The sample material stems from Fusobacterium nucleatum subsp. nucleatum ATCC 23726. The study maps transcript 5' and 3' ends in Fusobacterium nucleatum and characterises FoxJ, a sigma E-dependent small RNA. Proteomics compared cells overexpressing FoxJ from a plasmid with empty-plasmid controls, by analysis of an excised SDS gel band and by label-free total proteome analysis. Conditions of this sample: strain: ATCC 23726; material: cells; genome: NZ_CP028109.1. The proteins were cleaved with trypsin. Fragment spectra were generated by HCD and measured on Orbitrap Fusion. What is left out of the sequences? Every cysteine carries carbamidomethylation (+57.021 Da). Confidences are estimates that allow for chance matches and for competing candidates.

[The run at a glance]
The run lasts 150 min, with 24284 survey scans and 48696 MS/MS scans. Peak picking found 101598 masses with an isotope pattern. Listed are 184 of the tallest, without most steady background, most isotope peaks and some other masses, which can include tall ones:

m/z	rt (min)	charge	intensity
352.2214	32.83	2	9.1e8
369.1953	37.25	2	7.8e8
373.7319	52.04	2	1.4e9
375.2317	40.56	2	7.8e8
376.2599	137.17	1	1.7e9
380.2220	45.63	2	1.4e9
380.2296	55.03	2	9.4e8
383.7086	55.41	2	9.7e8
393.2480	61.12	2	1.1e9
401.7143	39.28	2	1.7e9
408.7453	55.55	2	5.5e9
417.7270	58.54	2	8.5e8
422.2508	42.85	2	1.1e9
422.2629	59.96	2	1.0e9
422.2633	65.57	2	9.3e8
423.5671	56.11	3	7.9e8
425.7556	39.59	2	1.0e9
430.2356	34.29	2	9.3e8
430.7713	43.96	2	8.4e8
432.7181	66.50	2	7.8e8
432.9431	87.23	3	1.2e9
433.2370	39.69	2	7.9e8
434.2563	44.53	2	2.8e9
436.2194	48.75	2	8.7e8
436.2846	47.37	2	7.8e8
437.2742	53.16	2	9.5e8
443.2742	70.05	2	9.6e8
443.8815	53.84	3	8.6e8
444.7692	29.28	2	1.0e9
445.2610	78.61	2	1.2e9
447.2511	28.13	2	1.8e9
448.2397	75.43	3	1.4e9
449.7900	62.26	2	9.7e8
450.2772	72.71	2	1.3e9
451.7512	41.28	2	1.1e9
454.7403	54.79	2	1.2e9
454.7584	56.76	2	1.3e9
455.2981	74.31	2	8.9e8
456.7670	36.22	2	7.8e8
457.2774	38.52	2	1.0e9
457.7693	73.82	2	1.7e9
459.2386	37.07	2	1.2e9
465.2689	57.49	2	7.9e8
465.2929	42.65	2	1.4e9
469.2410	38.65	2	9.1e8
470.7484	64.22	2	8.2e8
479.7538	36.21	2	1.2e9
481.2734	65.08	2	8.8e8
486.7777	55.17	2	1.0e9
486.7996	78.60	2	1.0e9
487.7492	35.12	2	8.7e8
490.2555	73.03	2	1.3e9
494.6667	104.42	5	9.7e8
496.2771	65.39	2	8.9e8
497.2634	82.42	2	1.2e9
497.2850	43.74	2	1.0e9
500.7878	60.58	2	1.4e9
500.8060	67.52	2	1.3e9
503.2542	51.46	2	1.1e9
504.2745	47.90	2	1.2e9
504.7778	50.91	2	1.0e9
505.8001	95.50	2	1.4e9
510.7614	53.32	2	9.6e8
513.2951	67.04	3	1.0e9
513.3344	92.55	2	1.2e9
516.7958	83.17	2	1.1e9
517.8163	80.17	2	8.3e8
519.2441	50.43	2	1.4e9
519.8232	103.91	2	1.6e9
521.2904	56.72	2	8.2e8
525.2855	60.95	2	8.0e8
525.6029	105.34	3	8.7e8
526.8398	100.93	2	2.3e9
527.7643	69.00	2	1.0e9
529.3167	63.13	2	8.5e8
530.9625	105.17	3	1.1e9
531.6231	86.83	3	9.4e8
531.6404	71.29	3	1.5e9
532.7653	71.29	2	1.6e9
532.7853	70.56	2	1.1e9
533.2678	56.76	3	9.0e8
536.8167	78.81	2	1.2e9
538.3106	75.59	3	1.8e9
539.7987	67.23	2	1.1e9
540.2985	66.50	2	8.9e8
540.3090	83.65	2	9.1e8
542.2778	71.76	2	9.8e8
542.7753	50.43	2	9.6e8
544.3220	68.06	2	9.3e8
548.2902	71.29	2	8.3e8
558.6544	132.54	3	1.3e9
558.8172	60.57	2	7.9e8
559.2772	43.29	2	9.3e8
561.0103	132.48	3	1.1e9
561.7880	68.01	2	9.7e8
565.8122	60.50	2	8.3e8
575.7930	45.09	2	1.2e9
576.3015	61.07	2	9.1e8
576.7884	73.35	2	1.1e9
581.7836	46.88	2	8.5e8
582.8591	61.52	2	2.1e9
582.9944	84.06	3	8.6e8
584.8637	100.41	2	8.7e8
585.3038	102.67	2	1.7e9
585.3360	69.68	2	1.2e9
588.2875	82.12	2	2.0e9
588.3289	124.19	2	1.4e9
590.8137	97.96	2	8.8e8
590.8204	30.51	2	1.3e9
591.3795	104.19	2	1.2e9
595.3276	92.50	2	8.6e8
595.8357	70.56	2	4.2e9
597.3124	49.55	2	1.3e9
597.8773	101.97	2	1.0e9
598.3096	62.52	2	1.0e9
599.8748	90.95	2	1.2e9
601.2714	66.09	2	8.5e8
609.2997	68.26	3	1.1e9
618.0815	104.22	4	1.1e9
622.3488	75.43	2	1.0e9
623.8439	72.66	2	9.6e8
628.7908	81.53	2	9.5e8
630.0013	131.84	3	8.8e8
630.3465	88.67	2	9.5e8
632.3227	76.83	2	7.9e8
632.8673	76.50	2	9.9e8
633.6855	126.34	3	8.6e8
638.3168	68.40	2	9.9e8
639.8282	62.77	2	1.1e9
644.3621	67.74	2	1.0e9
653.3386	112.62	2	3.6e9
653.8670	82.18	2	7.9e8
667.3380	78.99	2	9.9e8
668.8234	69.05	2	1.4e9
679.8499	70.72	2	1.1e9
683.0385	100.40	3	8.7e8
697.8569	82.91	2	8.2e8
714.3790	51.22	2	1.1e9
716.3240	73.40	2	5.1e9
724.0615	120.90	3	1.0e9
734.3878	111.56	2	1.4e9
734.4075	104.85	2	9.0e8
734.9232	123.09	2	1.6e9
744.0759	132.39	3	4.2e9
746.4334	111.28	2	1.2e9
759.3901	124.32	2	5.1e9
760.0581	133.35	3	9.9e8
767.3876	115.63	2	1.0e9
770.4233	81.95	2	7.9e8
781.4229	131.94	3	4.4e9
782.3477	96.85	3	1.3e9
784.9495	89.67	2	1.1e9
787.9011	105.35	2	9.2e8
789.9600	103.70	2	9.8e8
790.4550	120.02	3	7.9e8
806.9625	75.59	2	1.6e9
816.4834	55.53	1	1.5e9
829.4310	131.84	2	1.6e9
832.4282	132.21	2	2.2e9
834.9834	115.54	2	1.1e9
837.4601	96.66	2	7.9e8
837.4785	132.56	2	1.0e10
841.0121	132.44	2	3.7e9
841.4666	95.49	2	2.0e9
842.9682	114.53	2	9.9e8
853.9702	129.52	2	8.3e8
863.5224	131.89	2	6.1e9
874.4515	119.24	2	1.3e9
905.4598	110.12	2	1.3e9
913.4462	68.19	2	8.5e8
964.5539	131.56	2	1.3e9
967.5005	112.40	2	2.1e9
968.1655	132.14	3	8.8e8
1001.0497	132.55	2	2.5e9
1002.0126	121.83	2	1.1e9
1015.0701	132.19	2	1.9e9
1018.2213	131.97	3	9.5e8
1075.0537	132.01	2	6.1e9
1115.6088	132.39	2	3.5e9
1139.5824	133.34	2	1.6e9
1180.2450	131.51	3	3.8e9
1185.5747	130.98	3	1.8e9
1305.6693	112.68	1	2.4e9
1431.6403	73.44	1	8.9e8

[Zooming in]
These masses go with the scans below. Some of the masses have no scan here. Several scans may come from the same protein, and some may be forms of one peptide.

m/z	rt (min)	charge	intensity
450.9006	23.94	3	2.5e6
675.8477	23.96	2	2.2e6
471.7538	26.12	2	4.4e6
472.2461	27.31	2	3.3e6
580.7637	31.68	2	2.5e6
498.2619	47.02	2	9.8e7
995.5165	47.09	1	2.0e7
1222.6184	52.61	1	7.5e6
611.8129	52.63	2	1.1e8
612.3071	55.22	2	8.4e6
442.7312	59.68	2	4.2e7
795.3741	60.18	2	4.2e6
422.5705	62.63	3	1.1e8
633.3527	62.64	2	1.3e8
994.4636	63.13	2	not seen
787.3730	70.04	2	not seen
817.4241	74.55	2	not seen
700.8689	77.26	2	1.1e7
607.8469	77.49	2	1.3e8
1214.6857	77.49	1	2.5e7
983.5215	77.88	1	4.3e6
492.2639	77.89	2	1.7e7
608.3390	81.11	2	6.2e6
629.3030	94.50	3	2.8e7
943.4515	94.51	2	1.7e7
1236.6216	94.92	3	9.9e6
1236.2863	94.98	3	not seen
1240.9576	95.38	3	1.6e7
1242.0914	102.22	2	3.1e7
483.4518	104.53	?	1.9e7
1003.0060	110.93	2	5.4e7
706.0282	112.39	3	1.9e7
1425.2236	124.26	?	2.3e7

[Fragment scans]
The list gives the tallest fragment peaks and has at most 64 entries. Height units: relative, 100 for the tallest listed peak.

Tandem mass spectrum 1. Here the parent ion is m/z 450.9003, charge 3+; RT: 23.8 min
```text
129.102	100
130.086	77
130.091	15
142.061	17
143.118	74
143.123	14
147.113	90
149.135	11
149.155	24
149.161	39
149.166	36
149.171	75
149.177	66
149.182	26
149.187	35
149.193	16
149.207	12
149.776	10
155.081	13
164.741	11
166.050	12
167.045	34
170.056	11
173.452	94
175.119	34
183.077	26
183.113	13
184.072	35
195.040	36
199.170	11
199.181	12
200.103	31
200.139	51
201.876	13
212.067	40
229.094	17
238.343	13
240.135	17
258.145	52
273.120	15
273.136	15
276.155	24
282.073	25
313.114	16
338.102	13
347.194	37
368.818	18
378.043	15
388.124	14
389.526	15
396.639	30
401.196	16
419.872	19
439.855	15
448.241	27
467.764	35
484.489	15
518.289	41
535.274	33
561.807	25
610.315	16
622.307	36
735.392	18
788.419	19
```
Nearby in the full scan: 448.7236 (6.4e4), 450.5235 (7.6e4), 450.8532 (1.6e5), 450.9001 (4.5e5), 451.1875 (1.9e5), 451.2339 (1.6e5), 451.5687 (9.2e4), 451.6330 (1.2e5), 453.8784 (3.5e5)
Candidate: NNSTGK[Methyl]ISSTAEK
ID confidence: 85%
Competing matches: another sequence or form (15%)
Ion assignments: y1-H2O+ at 129.102, y1-NH3+ at 130.086, y1+ at 147.113, b2-NH3+ at 212.067, b2+ at 229.094, y2-H2O+ at 258.145, y2+ at 276.155, y3+ at 347.194, y4+ at 448.241, y9++ at 467.764, y10++ at 518.289, y5+ at 535.274, y11++ at 561.807, y12-NH3++ at 610.315, y6+ at 622.307, y7+ at 735.392

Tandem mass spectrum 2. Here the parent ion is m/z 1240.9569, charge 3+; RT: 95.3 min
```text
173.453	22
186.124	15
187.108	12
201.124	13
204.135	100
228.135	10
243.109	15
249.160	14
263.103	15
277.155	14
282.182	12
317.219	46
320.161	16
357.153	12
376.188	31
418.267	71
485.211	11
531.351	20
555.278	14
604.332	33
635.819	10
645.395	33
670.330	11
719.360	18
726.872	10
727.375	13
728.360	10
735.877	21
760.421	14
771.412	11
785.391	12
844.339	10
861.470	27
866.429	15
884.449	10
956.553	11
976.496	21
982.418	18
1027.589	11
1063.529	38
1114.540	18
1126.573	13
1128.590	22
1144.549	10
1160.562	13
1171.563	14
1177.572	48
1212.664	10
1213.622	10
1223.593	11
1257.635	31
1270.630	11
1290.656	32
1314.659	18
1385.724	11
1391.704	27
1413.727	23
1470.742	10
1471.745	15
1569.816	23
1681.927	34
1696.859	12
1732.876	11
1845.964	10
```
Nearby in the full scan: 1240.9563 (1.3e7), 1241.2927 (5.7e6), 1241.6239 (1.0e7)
Candidate: ISVGDTLGDK[Methyl]QEGVGVYLAGNNQTLNSDTDNLTIGK
ID confidence: 70%
Competing matches: ISVGDTLGD[Methyl]KQEGVGVYLAGNNQTLNSDTDNLTIGK (10%); another sequence or form (20%)
The fragments leave the site open.
Ion assignments (top candidate): y2-H2O+ at 186.124, y2-NH3+ at 187.108, b2+ at 201.124, y2+ at 204.135, internal LN at 228.135, internal NQ at 243.109, internal YL-CO at 249.160, internal YL at 277.155, b3-H2O+ at 282.182, y3+ at 317.219, internal GVY at 320.161, internal NNQ at 357.153, y4+ at 418.267, y5+ at 531.351, b6-H2O+ at 555.278, y6+ at 645.395, b15-H2O++ at 726.872, b15-H2O++ iso1 at 727.375, b15++ at 735.877, y7+ at 760.421, y8+ at 861.470, y9+ at 976.496, y10+ at 1063.529, b11+ at 1128.590, y11+ at 1177.572, b12+ at 1257.635, y12+ at 1290.656, b13+ at 1314.659, a14+ at 1385.724, y13+ at 1391.704, b14+ at 1413.727, b15+ at 1470.742, b15+ iso1 at 1471.745, b16+ at 1569.816, b17+ at 1732.876, b18+ at 1845.964

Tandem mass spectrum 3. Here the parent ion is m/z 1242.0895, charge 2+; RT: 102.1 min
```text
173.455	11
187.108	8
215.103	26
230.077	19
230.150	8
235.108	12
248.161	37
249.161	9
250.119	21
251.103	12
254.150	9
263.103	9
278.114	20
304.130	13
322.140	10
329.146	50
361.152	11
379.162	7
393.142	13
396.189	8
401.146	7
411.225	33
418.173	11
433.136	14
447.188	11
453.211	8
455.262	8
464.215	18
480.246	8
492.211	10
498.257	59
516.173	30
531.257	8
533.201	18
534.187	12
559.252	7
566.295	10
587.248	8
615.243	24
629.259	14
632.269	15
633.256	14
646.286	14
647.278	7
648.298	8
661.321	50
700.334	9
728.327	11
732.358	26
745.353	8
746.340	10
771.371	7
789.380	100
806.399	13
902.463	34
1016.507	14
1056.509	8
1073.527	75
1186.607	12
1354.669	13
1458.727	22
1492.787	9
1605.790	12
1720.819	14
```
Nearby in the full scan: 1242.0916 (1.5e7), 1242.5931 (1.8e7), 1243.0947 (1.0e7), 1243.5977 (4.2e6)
Candidate: VDNYGTIDFSQGIGNIGAYSYTK
ID confidence: 99%
Ion assignments: a2+ at 187.108, b2+ at 215.103, internal DN at 230.077, y2-H2O+ at 230.150, internal FS at 235.108, y2+ at 248.161, internal NY-CO at 250.119, internal YS at 251.103, internal DF at 263.103, internal NY at 278.114, internal YGT-H2O at 304.130, internal YGT at 322.140, b3+ at 329.146, internal GAYS at 379.162, internal DNY at 393.142, y3+ at 411.225, a4+ at 464.215, y4-H2O+ at 480.246, b4+ at 492.211, y4+ at 498.257, b6-H2O+ at 632.269, b6-NH3+ at 633.256, y5+ at 661.321, y6+ at 732.358, b7-H2O+ at 745.353, b7-NH3+ at 746.340, y7-H2O+ at 771.371, y7+ at 789.380, y8+ at 902.463, y9+ at 1016.507, y10-NH3+ at 1056.509, y10+ at 1073.527, y11+ at 1186.607, y13-NH3+ at 1354.669, y14+ at 1458.727, y15+ at 1605.790, y16+ at 1720.819

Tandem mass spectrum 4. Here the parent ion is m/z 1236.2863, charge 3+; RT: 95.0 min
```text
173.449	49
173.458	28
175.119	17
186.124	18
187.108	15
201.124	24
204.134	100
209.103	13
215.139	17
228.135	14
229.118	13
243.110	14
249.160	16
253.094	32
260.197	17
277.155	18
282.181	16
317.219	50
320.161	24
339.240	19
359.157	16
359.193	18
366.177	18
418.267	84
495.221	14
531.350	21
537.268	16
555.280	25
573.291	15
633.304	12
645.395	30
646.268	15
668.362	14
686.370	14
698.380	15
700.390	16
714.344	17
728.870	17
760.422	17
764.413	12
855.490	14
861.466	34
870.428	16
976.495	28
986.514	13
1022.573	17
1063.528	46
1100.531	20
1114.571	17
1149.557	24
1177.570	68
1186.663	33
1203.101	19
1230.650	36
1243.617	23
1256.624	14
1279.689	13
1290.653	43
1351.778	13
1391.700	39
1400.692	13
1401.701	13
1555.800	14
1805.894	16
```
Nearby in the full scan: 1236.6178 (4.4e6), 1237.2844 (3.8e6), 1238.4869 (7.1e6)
Candidate: ISVGDTLGDKQEGVGVYLAGNNQTLNSDTDNLTIGK
ID confidence: 99%
Ion assignments: y2-H2O+ at 186.124, y2-NH3+ at 187.108, b2+ at 201.124, y2+ at 204.134, internal TL at 215.139, internal LN at 228.135, internal NQ at 243.110, internal YL-CO at 249.160, internal YL at 277.155, b3-H2O+ at 282.181, y3+ at 317.219, internal GVY at 320.161, internal SVGD at 359.157, y4+ at 418.267, y5+ at 531.350, b6-H2O+ at 555.280, b6+ at 573.291, y6+ at 645.395, b7-H2O+ at 668.362, b7+ at 686.370, b15++ at 728.870, y7+ at 760.422, y8+ at 861.466, y9+ at 976.495, b10+ at 986.514, y10+ at 1063.528, b11+ at 1114.571, y11+ at 1177.570, b12+ at 1243.617, y12+ at 1290.653, y13+ at 1391.700, b16+ at 1555.800

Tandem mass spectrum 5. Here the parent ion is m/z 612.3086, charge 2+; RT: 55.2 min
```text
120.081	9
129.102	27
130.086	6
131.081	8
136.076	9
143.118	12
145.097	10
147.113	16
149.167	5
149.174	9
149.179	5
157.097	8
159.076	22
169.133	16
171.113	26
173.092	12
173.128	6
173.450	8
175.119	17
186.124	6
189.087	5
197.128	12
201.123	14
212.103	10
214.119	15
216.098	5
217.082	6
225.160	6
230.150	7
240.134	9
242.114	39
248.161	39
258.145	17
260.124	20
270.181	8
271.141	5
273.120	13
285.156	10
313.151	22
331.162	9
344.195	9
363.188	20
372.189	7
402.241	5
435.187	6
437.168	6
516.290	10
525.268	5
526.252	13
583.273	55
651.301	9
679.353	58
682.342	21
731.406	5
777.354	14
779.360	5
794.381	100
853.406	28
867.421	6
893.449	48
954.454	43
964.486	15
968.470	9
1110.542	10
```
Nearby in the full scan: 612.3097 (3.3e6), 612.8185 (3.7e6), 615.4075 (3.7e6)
Candidate: TGTAVN[Deamidated]YNNLR
ID confidence: 99%
Ion assignments: a2+ at 131.081, imm Y at 136.076, b2+ at 159.076, y1+ at 175.119, b3-H2O+ at 242.114, b3+ at 260.124, b4-H2O+ at 313.151, b4+ at 331.162, y4+ at 516.290, y5+ at 679.353, y6-NH3+ at 777.354, y6+ at 794.381, y7+ at 893.449, y8+ at 964.486

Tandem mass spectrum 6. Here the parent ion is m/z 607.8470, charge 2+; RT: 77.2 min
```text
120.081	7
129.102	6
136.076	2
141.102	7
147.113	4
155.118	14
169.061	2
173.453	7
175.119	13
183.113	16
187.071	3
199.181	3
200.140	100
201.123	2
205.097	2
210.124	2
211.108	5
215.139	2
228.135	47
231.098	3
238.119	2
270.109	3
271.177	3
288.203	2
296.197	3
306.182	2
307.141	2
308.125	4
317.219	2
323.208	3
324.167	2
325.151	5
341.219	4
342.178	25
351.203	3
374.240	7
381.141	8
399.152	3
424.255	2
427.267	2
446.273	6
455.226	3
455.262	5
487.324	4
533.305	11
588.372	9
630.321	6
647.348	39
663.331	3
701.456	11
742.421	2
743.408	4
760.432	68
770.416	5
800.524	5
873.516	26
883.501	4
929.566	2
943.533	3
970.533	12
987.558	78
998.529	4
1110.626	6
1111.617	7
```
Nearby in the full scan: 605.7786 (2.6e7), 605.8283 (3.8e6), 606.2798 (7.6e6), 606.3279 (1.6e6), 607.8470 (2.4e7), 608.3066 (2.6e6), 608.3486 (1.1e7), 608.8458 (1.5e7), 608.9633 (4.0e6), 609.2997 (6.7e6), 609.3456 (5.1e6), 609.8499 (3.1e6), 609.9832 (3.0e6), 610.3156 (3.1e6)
Candidate: NINILNSGTIR
ID confidence: 99%
Ion assignments: y1+ at 175.119, a2+ at 200.140, b2-H2O+ at 210.124, b2-NH3+ at 211.108, internal TI at 215.139, b2+ at 228.135, y2-NH3+ at 271.177, y2+ at 288.203, b3-H2O+ at 324.167, b3-NH3+ at 325.151, internal INI at 341.219, b3+ at 342.178, a4+ at 427.267, y4+ at 446.273, b4+ at 455.262, y5+ at 533.305, y6-NH3+ at 630.321, y6+ at 647.348, y7-H2O+ at 742.421, y7-NH3+ at 743.408, y7+ at 760.432, y8+ at 873.516, y9-NH3+ at 970.533, y9+ at 987.558

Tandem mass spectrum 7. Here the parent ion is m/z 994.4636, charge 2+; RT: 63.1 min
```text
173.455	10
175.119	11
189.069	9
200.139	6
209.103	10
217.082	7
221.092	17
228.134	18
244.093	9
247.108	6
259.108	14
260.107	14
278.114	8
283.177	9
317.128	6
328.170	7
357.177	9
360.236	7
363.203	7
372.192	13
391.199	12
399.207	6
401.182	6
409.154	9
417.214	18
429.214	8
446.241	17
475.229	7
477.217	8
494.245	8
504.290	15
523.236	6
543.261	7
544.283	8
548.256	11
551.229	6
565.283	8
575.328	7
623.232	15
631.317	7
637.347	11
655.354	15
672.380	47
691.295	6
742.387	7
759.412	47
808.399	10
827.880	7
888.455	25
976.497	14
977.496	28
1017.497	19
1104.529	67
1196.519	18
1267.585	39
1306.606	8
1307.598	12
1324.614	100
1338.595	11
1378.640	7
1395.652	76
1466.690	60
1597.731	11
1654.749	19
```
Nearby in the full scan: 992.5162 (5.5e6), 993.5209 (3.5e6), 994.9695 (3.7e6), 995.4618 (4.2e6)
Candidate: YGIGMAAGYSEESPAGSGRK
ID confidence: 99%
Ion assignments: internal GM at 189.069, internal SE at 217.082, b2+ at 221.092, internal GIG at 228.134, internal GMA at 260.107, y3+ at 360.236, a4+ at 363.203, b4+ at 391.199, y5+ at 504.290, y6+ at 575.328, y7-NH3+ at 655.354, y7+ at 672.380, y8-NH3+ at 742.387, y8+ at 759.412, y17++ at 827.880, y9+ at 888.455, y10+ at 1017.497, y11+ at 1104.529, y12+ at 1267.585, y13-H2O+ at 1306.606, y13-NH3+ at 1307.598, y13+ at 1324.614, y14+ at 1395.652, y15+ at 1466.690, y16+ at 1597.731, y17+ at 1654.749

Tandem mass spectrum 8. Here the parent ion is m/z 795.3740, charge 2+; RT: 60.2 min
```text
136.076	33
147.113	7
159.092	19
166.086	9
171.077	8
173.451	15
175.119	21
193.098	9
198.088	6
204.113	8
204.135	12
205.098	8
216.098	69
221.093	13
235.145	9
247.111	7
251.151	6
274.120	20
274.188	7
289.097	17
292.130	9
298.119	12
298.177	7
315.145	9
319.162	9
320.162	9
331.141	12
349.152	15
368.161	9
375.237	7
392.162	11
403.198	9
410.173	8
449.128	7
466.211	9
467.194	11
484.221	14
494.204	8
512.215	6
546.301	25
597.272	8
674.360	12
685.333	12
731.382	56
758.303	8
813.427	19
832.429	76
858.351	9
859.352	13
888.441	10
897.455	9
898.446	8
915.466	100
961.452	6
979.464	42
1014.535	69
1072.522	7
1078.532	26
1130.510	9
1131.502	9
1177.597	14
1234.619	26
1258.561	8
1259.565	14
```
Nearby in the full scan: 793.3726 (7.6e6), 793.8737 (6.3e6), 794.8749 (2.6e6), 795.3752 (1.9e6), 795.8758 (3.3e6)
Candidate: GSFGYVM[Oxidation]TGQGNTVR
ID confidence: 99%
Ion assignments: imm Y at 136.076, y1+ at 175.119, b3-H2O+ at 274.120, y2+ at 274.188, b3+ at 292.130, internal GYV at 320.162, b4-H2O+ at 331.141, b4+ at 349.152, internal FGY at 368.161, y3+ at 375.237, internal YVM[Oxidation] at 410.173, internal GYVM[Oxidation] at 467.194, a5+ at 484.221, b5-H2O+ at 494.204, b5+ at 512.215, y5+ at 546.301, y6+ at 674.360, y7+ at 731.382, y8+ at 832.429, y9-CH4SO+ at 915.466, y9-H2O+ at 961.452, y9+ at 979.464, y10-CH4SO+ at 1014.535, y10+ at 1078.532, y11-CH4SO+ at 1177.597, y12-CH4SO+ at 1234.619

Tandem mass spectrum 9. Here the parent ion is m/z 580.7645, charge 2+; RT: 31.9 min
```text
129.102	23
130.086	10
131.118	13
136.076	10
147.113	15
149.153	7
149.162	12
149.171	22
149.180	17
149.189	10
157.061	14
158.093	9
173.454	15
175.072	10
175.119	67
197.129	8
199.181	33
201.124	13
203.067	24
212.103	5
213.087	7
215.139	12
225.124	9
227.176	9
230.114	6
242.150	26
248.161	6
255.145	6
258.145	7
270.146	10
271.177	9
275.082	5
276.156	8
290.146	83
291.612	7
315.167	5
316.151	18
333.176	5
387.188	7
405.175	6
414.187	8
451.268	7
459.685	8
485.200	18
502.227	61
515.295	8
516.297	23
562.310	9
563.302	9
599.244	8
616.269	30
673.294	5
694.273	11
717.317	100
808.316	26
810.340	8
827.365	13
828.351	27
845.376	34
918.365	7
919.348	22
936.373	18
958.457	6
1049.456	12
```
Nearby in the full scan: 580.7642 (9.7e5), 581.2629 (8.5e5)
Candidate: SDLQTNPDDR
ID confidence: 99%
Ion assignments: y1-NH3+ at 158.093, a2+ at 175.072, y1+ at 175.119, b2+ at 203.067, internal NP at 212.103, internal PD at 213.087, internal QT at 230.114, internal LQ at 242.150, y2+ at 290.146, b3+ at 316.151, y3+ at 405.175, y7-H2O++ at 414.187, y4-NH3+ at 485.200, y4+ at 502.227, y5-NH3+ at 599.244, y5+ at 616.269, y6+ at 717.317, y7-H2O+ at 827.365, y7-NH3+ at 828.351, y7+ at 845.376, y8+ at 958.457

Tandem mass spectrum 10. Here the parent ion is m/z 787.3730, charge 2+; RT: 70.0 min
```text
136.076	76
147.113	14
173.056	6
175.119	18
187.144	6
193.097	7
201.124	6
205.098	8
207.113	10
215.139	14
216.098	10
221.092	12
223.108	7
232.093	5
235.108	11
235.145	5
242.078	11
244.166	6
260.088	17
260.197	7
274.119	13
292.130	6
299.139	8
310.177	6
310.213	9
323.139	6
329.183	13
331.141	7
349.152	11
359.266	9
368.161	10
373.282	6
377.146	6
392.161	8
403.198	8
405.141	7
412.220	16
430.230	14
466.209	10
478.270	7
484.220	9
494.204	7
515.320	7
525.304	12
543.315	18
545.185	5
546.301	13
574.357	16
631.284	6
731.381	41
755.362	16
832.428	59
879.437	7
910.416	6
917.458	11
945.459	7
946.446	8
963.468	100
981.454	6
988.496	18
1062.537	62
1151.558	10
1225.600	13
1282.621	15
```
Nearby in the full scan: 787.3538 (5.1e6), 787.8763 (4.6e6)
Relative to scan 8, this peptide measures about 16.00 Da lighter. The peaks in common include scan 8's b3+, b4+, y1+, y5+, y7+ and y8+. Moved by the same mass: that scan's y9+ to 963.468, y10+ to 1062.537.
Candidate: GSFGYVMTGQGNTVR
ID confidence: 99%
Ion assignments: imm Y at 136.076, y1+ at 175.119, internal GY-CO at 193.097, internal TV at 201.124, internal FG at 205.098, internal SF-CO at 207.113, internal NT at 216.098, internal GY at 221.092, internal SF at 235.108, b3-H2O+ at 274.119, b3+ at 292.130, b4-H2O+ at 331.141, b4+ at 349.152, internal FGY at 368.161, b5-H2O+ at 494.204, y5+ at 546.301, y7+ at 731.381, y8+ at 832.428, y9-H2O+ at 945.459, y9-NH3+ at 946.446, y9+ at 963.468, y10+ at 1062.537, y11+ at 1225.600, y12+ at 1282.621

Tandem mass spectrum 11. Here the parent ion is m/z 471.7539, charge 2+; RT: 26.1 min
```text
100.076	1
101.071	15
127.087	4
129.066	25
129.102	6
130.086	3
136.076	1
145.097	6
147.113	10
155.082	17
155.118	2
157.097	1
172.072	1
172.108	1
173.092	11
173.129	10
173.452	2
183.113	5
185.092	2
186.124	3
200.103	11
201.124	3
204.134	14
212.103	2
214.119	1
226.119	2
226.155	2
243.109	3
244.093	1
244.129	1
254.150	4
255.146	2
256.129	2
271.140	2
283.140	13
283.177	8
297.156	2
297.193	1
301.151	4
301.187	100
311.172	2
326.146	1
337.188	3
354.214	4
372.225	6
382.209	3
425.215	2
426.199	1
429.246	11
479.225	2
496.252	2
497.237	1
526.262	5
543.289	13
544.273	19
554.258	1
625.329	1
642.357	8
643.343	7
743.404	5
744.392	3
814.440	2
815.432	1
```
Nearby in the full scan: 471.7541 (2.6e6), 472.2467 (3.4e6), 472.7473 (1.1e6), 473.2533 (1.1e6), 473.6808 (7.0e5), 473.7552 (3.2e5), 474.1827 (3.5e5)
Candidate: GAATVNGAPGK
ID confidence: 99%
Ion assignments: a2+ at 101.071, internal PG-CO at 127.087, b2+ at 129.066, y1-H2O+ at 129.102, y1-NH3+ at 130.086, internal AT-CO at 145.097, y1+ at 147.113, internal PG at 155.082, internal NG at 172.072, a3+ at 172.108, internal AT at 173.092, internal TV-CO at 173.129, internal TV-H2O at 183.113, y2-H2O+ at 186.124, b3+ at 200.103, internal TV at 201.124, y2+ at 204.134, internal VN at 214.119, internal GAP at 226.119, internal NGA at 243.109, internal AAT at 244.129, internal VNG at 271.140, b4-H2O+ at 283.140, y3-H2O+ at 283.177, b4+ at 301.151, y3+ at 301.187, y4-H2O+ at 354.214, y4+ at 372.225, b5-H2O+ at 382.209, y5+ at 429.246, b6-H2O+ at 496.252, b6-NH3+ at 497.237, y6-NH3+ at 526.262, y6+ at 543.289, b7-NH3+ at 554.258, y7-NH3+ at 625.329, y7+ at 642.357, y8+ at 743.404, y9+ at 814.440

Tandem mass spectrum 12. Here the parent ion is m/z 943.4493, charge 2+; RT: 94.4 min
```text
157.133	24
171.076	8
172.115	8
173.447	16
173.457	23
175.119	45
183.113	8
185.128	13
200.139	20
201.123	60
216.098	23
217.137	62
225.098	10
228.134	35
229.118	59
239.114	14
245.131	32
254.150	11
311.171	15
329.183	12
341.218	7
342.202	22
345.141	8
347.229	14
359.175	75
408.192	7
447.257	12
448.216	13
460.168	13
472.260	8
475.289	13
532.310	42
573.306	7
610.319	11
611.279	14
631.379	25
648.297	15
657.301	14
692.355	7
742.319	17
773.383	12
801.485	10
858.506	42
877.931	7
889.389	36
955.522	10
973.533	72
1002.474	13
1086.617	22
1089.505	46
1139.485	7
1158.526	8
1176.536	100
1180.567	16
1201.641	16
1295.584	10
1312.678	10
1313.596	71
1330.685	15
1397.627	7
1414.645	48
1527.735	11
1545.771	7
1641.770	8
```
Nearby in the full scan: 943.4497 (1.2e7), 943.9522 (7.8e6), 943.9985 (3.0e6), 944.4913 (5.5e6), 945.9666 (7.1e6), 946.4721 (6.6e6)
Candidate: MINLTHSSIFMYSADR
ID confidence: 99%
Ion assignments: y1+ at 175.119, internal SI-H2O at 183.113, internal IN-CO at 200.139, internal SI at 201.123, a2+ at 217.137, internal HS at 225.098, internal IN at 228.134, internal TH at 239.114, b2+ at 245.131, internal NLT-H2O at 311.171, internal NLT at 329.183, internal INL at 341.218, b3+ at 359.175, y4+ at 448.216, b4+ at 472.260, b5+ at 573.306, y5+ at 611.279, y11-H2O++ at 648.297, y11++ at 657.301, b6-H2O+ at 692.355, y6+ at 742.319, y15++ at 877.931, y7+ at 889.389, y8+ at 1002.474, y9+ at 1089.505, y10-H2O+ at 1158.526, y10+ at 1176.536, y11-H2O+ at 1295.584, y11+ at 1313.596, y12-NH3+ at 1397.627, y12+ at 1414.645, y13+ at 1527.735, y14+ at 1641.770
Further peaks fit a co-eluting peptide: DLLSQEDIDGGLVGGASLK (2+), giving b2+ at 229.118, b3+ at 342.202, y3+ at 347.229, y5+ at 475.289, y6+ at 532.310, y7+ at 631.379, y9+ at 801.485, y10+ at 858.506, y11+ at 973.533, y12+ at 1086.617, y13+ at 1201.641, y14+ at 1330.685, y16+ at 1545.771

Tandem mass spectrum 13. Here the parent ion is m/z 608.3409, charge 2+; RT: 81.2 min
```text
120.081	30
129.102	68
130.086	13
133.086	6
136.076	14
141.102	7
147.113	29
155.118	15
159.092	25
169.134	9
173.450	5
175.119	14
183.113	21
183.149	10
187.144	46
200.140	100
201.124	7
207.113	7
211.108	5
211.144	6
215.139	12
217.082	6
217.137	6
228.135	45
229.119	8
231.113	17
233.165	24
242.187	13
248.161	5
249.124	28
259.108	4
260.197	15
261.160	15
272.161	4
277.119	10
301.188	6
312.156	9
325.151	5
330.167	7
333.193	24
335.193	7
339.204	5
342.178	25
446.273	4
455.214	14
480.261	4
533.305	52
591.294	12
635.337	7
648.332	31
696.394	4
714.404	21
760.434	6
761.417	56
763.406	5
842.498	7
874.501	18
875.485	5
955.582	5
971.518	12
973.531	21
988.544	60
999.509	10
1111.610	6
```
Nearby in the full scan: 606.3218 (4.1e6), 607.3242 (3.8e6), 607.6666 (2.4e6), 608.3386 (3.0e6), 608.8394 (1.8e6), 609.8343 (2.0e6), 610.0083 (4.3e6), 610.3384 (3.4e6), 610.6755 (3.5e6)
Against scan 6, the neutral mass is about 0.99 Da heavier. Recurring here: scan 6's b2+, b3+, y1+, y4+ and y5+. Shifted by that mass: scan 6's y6+ to 648.332, y7+ to 761.417, y8+ to 874.501, y9+ to 988.544.
Candidate: NINILN[Deamidated]SGTIR
ID confidence: 99%
Ion assignments: y1+ at 175.119, a2+ at 200.140, b2-NH3+ at 211.108, b2+ at 228.135, internal GTI at 272.161, b3-NH3+ at 325.151, b3+ at 342.178, y4+ at 446.273, y5+ at 533.305, y6+ at 648.332, y7+ at 761.417, y8+ at 874.501, y9-NH3+ at 971.518, y9+ at 988.544

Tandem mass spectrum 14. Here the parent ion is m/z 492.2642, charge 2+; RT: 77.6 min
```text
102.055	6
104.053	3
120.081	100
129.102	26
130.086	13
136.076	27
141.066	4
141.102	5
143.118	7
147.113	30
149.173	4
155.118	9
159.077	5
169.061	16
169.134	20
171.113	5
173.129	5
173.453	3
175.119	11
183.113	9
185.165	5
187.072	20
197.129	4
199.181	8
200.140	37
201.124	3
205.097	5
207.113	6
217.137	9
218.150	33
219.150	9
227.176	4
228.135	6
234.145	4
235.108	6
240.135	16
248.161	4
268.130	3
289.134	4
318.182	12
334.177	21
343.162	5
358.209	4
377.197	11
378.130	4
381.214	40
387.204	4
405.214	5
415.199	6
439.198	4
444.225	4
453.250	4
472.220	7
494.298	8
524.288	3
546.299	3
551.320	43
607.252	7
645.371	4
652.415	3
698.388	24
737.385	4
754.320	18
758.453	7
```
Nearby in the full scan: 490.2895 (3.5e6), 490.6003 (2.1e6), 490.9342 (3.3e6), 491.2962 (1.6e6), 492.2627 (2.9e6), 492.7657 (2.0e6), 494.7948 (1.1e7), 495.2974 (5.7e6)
Candidate: EGVFGIYAK
ID confidence: 99%
Ion assignments: a1+ at 102.055, imm F at 120.081, y1-H2O+ at 129.102, y1-NH3+ at 130.086, imm Y at 136.076, internal GI-CO at 143.118, y1+ at 147.113, a2+ at 159.077, b2-H2O+ at 169.061, internal GI at 171.113, b2+ at 187.072, y2-H2O+ at 200.140, y2-NH3+ at 201.124, internal FG at 205.097, internal YA-CO at 207.113, y2+ at 218.150, internal YA at 235.108, b3-H2O+ at 268.130, internal FGI at 318.182, internal GIY at 334.177, y3+ at 381.214, internal GIYA at 405.214, b4-H2O+ at 415.199, b5-H2O+ at 472.220, y4+ at 494.298, y5+ at 551.320, y6+ at 698.388

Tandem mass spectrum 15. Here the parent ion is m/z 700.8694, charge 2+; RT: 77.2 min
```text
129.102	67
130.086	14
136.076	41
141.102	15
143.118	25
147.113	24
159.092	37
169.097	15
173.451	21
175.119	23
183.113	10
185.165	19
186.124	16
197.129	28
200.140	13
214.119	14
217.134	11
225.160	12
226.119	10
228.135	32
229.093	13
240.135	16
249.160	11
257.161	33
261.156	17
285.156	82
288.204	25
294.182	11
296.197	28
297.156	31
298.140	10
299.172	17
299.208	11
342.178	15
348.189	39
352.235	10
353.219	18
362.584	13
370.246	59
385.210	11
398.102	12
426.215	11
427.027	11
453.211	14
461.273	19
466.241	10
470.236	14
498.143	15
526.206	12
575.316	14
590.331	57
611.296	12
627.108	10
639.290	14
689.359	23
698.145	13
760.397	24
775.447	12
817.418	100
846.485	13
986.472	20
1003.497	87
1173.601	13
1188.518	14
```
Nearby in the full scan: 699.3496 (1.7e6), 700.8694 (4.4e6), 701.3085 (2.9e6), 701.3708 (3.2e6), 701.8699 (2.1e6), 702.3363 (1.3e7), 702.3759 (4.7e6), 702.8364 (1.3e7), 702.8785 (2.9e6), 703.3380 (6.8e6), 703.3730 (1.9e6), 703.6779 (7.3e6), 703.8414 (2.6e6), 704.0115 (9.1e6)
Candidate: AGVGIWGANNLSNK
ID confidence: 99%
Ion assignments: y1-H2O+ at 129.102, y1-NH3+ at 130.086, y1+ at 147.113, imm W at 159.092, a3+ at 200.140, internal GVG at 214.119, b3+ at 228.135, a4+ at 257.161, y2+ at 261.156, b4+ at 285.156, internal NNL at 342.178, y3+ at 348.189, y4+ at 461.273, y5+ at 575.316, y6+ at 689.359, y7+ at 760.397, y8+ at 817.418, y9-NH3+ at 986.472, y9+ at 1003.497, y11+ at 1173.601

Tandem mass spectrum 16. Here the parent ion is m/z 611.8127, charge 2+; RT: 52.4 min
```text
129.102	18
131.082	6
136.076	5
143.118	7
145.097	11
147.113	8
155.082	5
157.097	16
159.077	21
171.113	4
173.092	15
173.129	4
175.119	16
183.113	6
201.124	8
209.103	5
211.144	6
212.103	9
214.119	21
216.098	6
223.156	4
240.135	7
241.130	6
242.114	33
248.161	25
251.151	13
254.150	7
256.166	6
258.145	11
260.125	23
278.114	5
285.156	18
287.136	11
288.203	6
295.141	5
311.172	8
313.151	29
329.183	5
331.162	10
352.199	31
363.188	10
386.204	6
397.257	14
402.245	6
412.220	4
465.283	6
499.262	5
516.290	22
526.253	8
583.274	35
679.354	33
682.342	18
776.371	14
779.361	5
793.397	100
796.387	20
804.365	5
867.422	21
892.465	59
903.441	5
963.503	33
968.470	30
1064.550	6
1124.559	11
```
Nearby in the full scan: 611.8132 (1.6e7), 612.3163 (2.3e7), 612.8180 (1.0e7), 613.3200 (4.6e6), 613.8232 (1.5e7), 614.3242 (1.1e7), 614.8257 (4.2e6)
Against scan 5, the neutral mass is about 0.99 Da lighter. The peaks in common include that scan's b2+, b3+, b4+, y1+, y4+ and y5+. Moved by the same mass: scan 5's y6+ to 793.397, y7+ to 892.465, y8+ to 963.503.
Candidate: TGTAVNYNNLR
ID confidence: 99%
Ion assignments: a2+ at 131.082, imm Y at 136.076, internal AV-CO at 143.118, internal TA-CO at 145.097, internal TA-H2O at 155.082, b2+ at 159.077, internal AV at 171.113, internal TA at 173.092, y1+ at 175.119, internal VN at 214.119, b3-H2O+ at 242.114, b3+ at 260.125, internal NY at 278.114, internal AVN at 285.156, y2+ at 288.203, b4-H2O+ at 313.151, internal GTAV at 329.183, b4+ at 331.162, internal TAVN at 386.204, y3+ at 402.245, b5-H2O+ at 412.220, y4-NH3+ at 499.262, y4+ at 516.290, y5+ at 679.354, y6-NH3+ at 776.371, y6+ at 793.397, y7+ at 892.465, y8+ at 963.503, y9+ at 1064.550

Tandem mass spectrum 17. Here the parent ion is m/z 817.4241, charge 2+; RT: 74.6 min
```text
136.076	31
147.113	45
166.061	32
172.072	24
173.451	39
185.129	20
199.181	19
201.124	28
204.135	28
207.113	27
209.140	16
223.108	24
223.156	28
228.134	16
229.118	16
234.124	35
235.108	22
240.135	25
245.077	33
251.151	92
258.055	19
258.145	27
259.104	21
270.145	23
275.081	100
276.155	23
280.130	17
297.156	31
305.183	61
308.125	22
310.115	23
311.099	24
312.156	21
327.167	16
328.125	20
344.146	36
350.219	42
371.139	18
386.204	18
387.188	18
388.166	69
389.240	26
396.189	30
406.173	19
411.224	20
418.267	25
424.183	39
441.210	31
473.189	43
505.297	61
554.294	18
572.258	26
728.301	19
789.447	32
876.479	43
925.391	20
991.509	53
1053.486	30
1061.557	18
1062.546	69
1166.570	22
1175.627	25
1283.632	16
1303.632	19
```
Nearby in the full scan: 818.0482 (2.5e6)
Candidate: GNSSLLAN[Deamidated]SGNISITGK
ID confidence: 99%
Ion assignments: y1+ at 147.113, b2+ at 172.072, y2+ at 204.135, b3+ at 259.104, y3+ at 305.183, b4-H2O+ at 328.125, internal LAN[Deamidated]S at 387.188, y4+ at 418.267, b5-H2O+ at 441.210, y5+ at 505.297, b6-H2O+ at 554.294, y8+ at 789.447, y9+ at 876.479, y10+ at 991.509, y11+ at 1062.546, y12+ at 1175.627

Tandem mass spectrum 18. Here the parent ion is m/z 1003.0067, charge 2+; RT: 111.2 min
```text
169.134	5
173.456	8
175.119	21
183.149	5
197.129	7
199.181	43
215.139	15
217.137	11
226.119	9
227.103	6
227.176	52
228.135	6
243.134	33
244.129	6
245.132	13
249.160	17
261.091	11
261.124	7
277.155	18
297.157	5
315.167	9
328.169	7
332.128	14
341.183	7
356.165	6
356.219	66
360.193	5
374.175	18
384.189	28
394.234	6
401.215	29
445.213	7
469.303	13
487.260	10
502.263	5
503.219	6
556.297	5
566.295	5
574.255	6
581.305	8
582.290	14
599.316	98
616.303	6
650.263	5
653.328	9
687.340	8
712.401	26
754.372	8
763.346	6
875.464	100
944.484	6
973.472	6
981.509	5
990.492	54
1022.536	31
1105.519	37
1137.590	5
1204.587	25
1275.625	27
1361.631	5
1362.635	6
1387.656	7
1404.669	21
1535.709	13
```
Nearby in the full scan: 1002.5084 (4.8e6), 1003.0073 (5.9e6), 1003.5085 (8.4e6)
Candidate: GSVAYLFEGVNLTSGTNFK at M+1
ID confidence: 85%
Competing matches: another sequence or form (15%)
Ion assignments: b3-H2O+ at 226.119, b3+ at 244.129, y2-NH3+ at 277.155, b4-H2O+ at 297.157, b4+ at 315.167, y5+ at 566.295, y6+ at 653.328, y7+ at 754.372, y9+ at 981.509, y11+ at 1137.590

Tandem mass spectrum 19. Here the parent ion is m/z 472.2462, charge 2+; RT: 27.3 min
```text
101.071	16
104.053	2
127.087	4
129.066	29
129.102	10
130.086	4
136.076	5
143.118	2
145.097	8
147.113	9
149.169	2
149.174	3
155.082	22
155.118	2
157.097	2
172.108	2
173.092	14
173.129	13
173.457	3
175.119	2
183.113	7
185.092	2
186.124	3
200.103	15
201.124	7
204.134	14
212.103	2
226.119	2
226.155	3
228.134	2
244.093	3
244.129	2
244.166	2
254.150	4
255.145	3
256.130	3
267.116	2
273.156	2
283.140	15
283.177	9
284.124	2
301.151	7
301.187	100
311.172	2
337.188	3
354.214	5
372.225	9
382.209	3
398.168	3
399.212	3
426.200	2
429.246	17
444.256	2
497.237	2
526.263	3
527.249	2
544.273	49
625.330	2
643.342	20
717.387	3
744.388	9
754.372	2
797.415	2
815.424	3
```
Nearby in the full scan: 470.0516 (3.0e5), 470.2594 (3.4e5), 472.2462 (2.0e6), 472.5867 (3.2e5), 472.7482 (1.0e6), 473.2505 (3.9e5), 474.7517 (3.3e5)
Against scan 11, the neutral mass is about 0.98 Da heavier. Shared peaks include scan 11's b2+, b3+, b4+, y1+, y2+, y3+, y4+ and y5+. Moved by the same mass: that scan's y6+ to 544.273, y7+ to 643.342, y8+ to 744.388, y9+ to 815.424.
Candidate: GAATVN[Deamidated]GAPGK
ID confidence: 99%
Ion assignments: a2+ at 101.071, internal PG-CO at 127.087, b2+ at 129.066, y1-H2O+ at 129.102, y1-NH3+ at 130.086, internal AT-CO at 145.097, y1+ at 147.113, internal PG at 155.082, a3+ at 172.108, internal AT at 173.092, internal TV-CO at 173.129, internal TV-H2O at 183.113, y2-H2O+ at 186.124, b3+ at 200.103, internal TV at 201.124, y2+ at 204.134, internal GAP at 226.119, internal N[Deamidated]GA at 244.093, internal AAT at 244.129, a4+ at 273.156, b4-H2O+ at 283.140, y3-H2O+ at 283.177, b4+ at 301.151, y3+ at 301.187, y4-H2O+ at 354.214, y4+ at 372.225, b5-H2O+ at 382.209, y9-H2O++ at 399.212, y5+ at 429.246, b6-H2O+ at 497.237, y6-NH3+ at 527.249, y6+ at 544.273, y7+ at 643.342, y8+ at 744.388, y9-H2O+ at 797.415, y9+ at 815.424

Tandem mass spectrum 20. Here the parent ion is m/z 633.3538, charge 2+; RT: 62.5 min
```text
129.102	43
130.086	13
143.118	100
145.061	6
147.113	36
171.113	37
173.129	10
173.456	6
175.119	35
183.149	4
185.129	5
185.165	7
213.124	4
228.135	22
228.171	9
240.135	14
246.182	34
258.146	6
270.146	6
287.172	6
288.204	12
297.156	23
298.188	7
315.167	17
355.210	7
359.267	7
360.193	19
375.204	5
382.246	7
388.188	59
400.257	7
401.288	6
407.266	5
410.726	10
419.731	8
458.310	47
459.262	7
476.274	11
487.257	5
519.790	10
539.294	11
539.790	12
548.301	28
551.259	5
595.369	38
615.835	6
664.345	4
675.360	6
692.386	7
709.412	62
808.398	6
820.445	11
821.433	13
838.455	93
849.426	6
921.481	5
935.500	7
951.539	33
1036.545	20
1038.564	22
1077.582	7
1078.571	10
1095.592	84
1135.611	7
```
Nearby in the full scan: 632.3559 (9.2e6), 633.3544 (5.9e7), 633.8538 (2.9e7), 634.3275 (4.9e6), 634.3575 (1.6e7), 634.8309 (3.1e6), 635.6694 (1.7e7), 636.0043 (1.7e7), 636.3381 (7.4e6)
Candidate: GIGSIENHGLIR
ID confidence: 99%
Ion assignments: a2+ at 143.118, internal GS at 145.061, b2+ at 171.113, y1+ at 175.119, b3+ at 228.135, internal IGS-H2O at 240.135, internal IGS at 258.146, a4+ at 287.172, y2+ at 288.204, b4-H2O+ at 297.156, b4+ at 315.167, y6++ at 355.210, y3+ at 401.288, y7-H2O++ at 410.726, y7++ at 419.731, y4+ at 458.310, y8++ at 476.274, y9++ at 519.790, y10-H2O++ at 539.294, y10-NH3++ at 539.790, y10++ at 548.301, y5+ at 595.369, y6-NH3+ at 692.386, y6+ at 709.412, b8+ at 808.398, y7-H2O+ at 820.445, y7-NH3+ at 821.433, y7+ at 838.455, y8+ at 951.539, y9+ at 1038.564, y10-H2O+ at 1077.582, y10-NH3+ at 1078.571, y10+ at 1095.592

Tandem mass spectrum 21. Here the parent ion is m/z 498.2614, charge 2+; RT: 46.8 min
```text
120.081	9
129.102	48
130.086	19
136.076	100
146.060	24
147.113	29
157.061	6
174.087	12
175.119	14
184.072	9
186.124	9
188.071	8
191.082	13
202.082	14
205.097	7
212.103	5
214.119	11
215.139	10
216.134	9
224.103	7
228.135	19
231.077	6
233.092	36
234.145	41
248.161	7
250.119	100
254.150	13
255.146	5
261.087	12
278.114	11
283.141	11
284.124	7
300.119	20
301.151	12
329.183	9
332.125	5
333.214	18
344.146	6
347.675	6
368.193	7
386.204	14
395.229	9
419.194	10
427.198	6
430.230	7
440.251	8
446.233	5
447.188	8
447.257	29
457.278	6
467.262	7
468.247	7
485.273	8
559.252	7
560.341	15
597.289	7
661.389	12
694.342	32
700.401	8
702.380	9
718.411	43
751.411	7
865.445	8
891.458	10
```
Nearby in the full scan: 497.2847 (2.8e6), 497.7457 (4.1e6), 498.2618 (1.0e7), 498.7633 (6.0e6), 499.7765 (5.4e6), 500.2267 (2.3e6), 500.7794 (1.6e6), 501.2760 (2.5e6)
Candidate: NYGTINVSK
ID confidence: 99%
Ion assignments: y1-H2O+ at 129.102, y1-NH3+ at 130.086, imm Y at 136.076, y1+ at 147.113, internal NV-CO at 186.124, internal NV at 214.119, internal TI at 215.139, y2-H2O+ at 216.134, internal IN at 228.135, y2+ at 234.145, a2+ at 250.119, b2-NH3+ at 261.087, b2+ at 278.114, internal NVS-H2O at 283.141, internal NVS at 301.151, internal TIN at 329.183, y3+ at 333.214, internal GTIN at 386.204, y4-NH3+ at 430.230, y4+ at 447.257, y5+ at 560.341, y6+ at 661.389, y7-H2O+ at 700.401, y7+ at 718.411

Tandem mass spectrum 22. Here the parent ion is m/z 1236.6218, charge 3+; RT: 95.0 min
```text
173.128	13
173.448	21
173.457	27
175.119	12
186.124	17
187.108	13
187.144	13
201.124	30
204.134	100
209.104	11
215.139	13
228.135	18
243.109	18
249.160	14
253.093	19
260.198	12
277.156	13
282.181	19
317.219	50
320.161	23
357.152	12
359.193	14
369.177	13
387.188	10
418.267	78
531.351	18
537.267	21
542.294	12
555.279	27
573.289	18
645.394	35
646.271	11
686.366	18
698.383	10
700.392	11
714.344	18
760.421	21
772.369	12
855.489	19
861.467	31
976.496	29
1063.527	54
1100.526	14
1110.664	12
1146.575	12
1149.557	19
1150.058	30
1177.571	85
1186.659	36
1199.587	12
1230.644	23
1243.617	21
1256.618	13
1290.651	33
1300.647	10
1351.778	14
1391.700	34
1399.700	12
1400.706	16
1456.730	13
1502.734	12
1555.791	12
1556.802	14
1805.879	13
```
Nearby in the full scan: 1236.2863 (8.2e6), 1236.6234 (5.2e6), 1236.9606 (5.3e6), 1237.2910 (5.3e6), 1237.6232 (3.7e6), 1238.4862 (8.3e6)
Candidate: ISVGDTLGDKQEGVGVYLAGNNQTLNSDTDNLTIGK at M+1
ID confidence: 85%
Competing matches: ISVGDTLGDKQEGVGVYLAGN[Deamidated]NQTLNSDTDNLTIGK (5%); ISVGDTLGDKQEGVGVYLAGNN[Deamidated]QTLNSDTDNLTIGK (5%)
Deamidation and a 13C precursor both add about 1 Da.
Ion assignments (top candidate): a2+ at 173.128, y2-H2O+ at 186.124, y2-NH3+ at 187.108, internal TL-CO at 187.144, b2+ at 201.124, y2+ at 204.134, internal TL at 215.139, internal LN at 228.135, internal NQ at 243.109, internal YL-CO at 249.160, internal YL at 277.156, b3-H2O+ at 282.181, y3+ at 317.219, internal GVY at 320.161, internal NNQ at 357.152, internal GDTL at 387.188, y4+ at 418.267, y5+ at 531.351, b6-H2O+ at 555.279, b6+ at 573.289, y6+ at 645.394, y7+ at 760.421, y8+ at 861.467, y9+ at 976.496, y10+ at 1063.527, b23-NH3++ at 1150.058, y11+ at 1177.571, b12+ at 1243.617, y12+ at 1290.651, b13+ at 1300.647, y13+ at 1391.700, b14+ at 1399.700, b14+ iso1 at 1400.706, b15+ at 1456.730, y14-NH3+ at 1502.734, b16+ at 1555.791, b16+ iso1 at 1556.802

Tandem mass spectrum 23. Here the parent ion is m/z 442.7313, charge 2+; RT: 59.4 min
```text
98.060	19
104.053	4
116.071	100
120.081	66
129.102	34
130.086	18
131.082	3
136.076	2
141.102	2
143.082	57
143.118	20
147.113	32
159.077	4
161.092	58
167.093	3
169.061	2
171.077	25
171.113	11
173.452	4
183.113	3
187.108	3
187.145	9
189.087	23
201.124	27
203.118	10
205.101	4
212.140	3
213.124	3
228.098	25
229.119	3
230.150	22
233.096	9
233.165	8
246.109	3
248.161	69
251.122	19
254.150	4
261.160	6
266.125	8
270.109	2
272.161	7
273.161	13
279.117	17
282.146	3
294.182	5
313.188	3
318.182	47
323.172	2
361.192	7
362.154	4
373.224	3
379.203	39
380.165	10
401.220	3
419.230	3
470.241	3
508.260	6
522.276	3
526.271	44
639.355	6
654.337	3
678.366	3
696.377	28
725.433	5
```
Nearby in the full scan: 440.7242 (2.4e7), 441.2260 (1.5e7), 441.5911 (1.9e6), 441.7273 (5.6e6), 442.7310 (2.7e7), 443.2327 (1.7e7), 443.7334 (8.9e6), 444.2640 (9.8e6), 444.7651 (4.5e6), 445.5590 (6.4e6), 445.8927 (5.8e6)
Candidate: STGIFMTK
ID confidence: 99%
Ion assignments: imm M at 104.053, imm F at 120.081, y1-H2O+ at 129.102, y1-NH3+ at 130.086, internal TG-CO at 131.082, internal GI-CO at 143.118, y1+ at 147.113, internal TG at 159.077, a2+ at 161.092, b2-H2O+ at 171.077, internal GI at 171.113, b2+ at 189.087, internal MT-CO at 205.101, b3-H2O+ at 228.098, y2-H2O+ at 230.150, internal MT at 233.096, internal IF-CO at 233.165, b3+ at 246.109, y2+ at 248.161, internal FM-CO at 251.122, internal TGI-H2O at 254.150, internal IF at 261.160, internal TGI at 272.161, internal FM at 279.117, internal GIF at 318.182, y3-H2O+ at 361.192, internal FMT-H2O at 362.154, y3+ at 379.203, internal FMT at 380.165, internal TGIF at 419.230, y4-H2O+ at 508.260, y4+ at 526.271, y5+ at 639.355, y6-H2O+ at 678.366, y6+ at 696.377

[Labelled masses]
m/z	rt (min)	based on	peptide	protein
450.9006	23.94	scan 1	NNSTGK[Methyl]ISSTAEK	Autotransporter beta-domain protein (D5RDJ8)
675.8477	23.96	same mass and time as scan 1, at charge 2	NNSTGK[Methyl]ISSTAEK	Autotransporter beta-domain protein (D5RDJ8)
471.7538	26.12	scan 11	GAATVNGAPGK	Autotransporter beta-domain protein (D5RDJ8)
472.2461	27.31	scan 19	GAATVN[Deamidated]GAPGK	Autotransporter beta-domain protein (D5RDJ8)
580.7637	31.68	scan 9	SDLQTNPDDR	Autotransporter beta-domain protein (D5RDJ8)
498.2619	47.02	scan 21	NYGTINVSK	Autotransporter beta-domain protein (D5RDJ8)
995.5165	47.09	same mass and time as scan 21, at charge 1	NYGTINVSK	Autotransporter beta-domain protein (D5RDJ8)
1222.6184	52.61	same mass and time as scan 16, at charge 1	TGTAVNYNNLR	Autotransporter beta-domain protein (D5RDJ8)
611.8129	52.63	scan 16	TGTAVNYNNLR	Autotransporter beta-domain protein (D5RDJ8)
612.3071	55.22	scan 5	TGTAVN[Deamidated]YNNLR	Autotransporter beta-domain protein (D5RDJ8)
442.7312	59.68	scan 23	STGIFMTK	Autotransporter beta-domain protein (D5RDJ8)
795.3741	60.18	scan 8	GSFGYVM[Oxidation]TGQGNTVR	Autotransporter beta-domain protein (D5RDJ8)
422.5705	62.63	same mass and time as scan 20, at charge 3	GIGSIENHGLIR	Autotransporter beta-domain protein (D5RDJ8)
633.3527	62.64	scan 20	GIGSIENHGLIR	Autotransporter beta-domain protein (D5RDJ8)
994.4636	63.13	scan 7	YGIGMAAGYSEESPAGSGRK	Autotransporter beta-domain protein (D5RDJ8)
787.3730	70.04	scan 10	GSFGYVMTGQGNTVR	Autotransporter beta-domain protein (D5RDJ8)
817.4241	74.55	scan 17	GNSSLLAN[Deamidated]SGNISITGK	Autotransporter beta-domain protein (D5RDJ8)
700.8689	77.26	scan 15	AGVGIWGANNLSNK	Autotransporter beta-domain protein (D5RDJ8)
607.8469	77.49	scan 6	NINILNSGTIR	Autotransporter beta-domain protein (D5RDJ8)
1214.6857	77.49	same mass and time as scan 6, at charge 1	NINILNSGTIR	Autotransporter beta-domain protein (D5RDJ8)
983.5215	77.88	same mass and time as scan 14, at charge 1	EGVFGIYAK	Autotransporter beta-domain protein (D5RDJ8)
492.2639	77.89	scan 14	EGVFGIYAK	Autotransporter beta-domain protein (D5RDJ8)
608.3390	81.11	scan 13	NINILN[Deamidated]SGTIR	Autotransporter beta-domain protein (D5RDJ8)
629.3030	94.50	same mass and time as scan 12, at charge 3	MINLTHSSIFMYSADR	Autotransporter beta-domain protein (D5RDJ8)
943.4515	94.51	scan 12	MINLTHSSIFMYSADR	Autotransporter beta-domain protein (D5RDJ8)
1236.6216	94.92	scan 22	ISVGDTLGDKQEGVGVYLAGNNQTLNSDTDNLTIGK at M+1	Autotransporter beta-domain protein (D5RDJ8)
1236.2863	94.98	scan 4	ISVGDTLGDKQEGVGVYLAGNNQTLNSDTDNLTIGK	Autotransporter beta-domain protein (D5RDJ8)
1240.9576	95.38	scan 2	ISVGDTLGDK[Methyl]QEGVGVYLAGNNQTLNSDTDNLTIGK (site uncertain)	Autotransporter beta-domain protein (D5RDJ8)
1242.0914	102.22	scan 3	VDNYGTIDFSQGIGNIGAYSYTK	Autotransporter beta-domain protein (D5RDJ8)
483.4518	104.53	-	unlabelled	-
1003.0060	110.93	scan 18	GSVAYLFEGVNLTSGTNFK at M+1	Autotransporter beta-domain protein (D5RDJ8)
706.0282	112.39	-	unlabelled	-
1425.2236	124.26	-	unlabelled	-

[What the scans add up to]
- Scans 1, 2, 3, 4, 5, 6, 7, 8, 9, 10, 11, 12, 13, 14, 15, 16, 17, 18, 19, 20, 21, 22 and 23: 17 peptides of Autotransporter beta-domain protein (HMPREF0397_1283, D5RDJ8). These scans cover residues 1109-1122, 1127-1137, 1143-1151, 1175-1182, 1227-1262, 1351-1361, 1404-1416, 1539-1589, 1598-1624, 1639-1661, 1672-1690, 1692-1711 and 1715-1726 of its 2368 residues.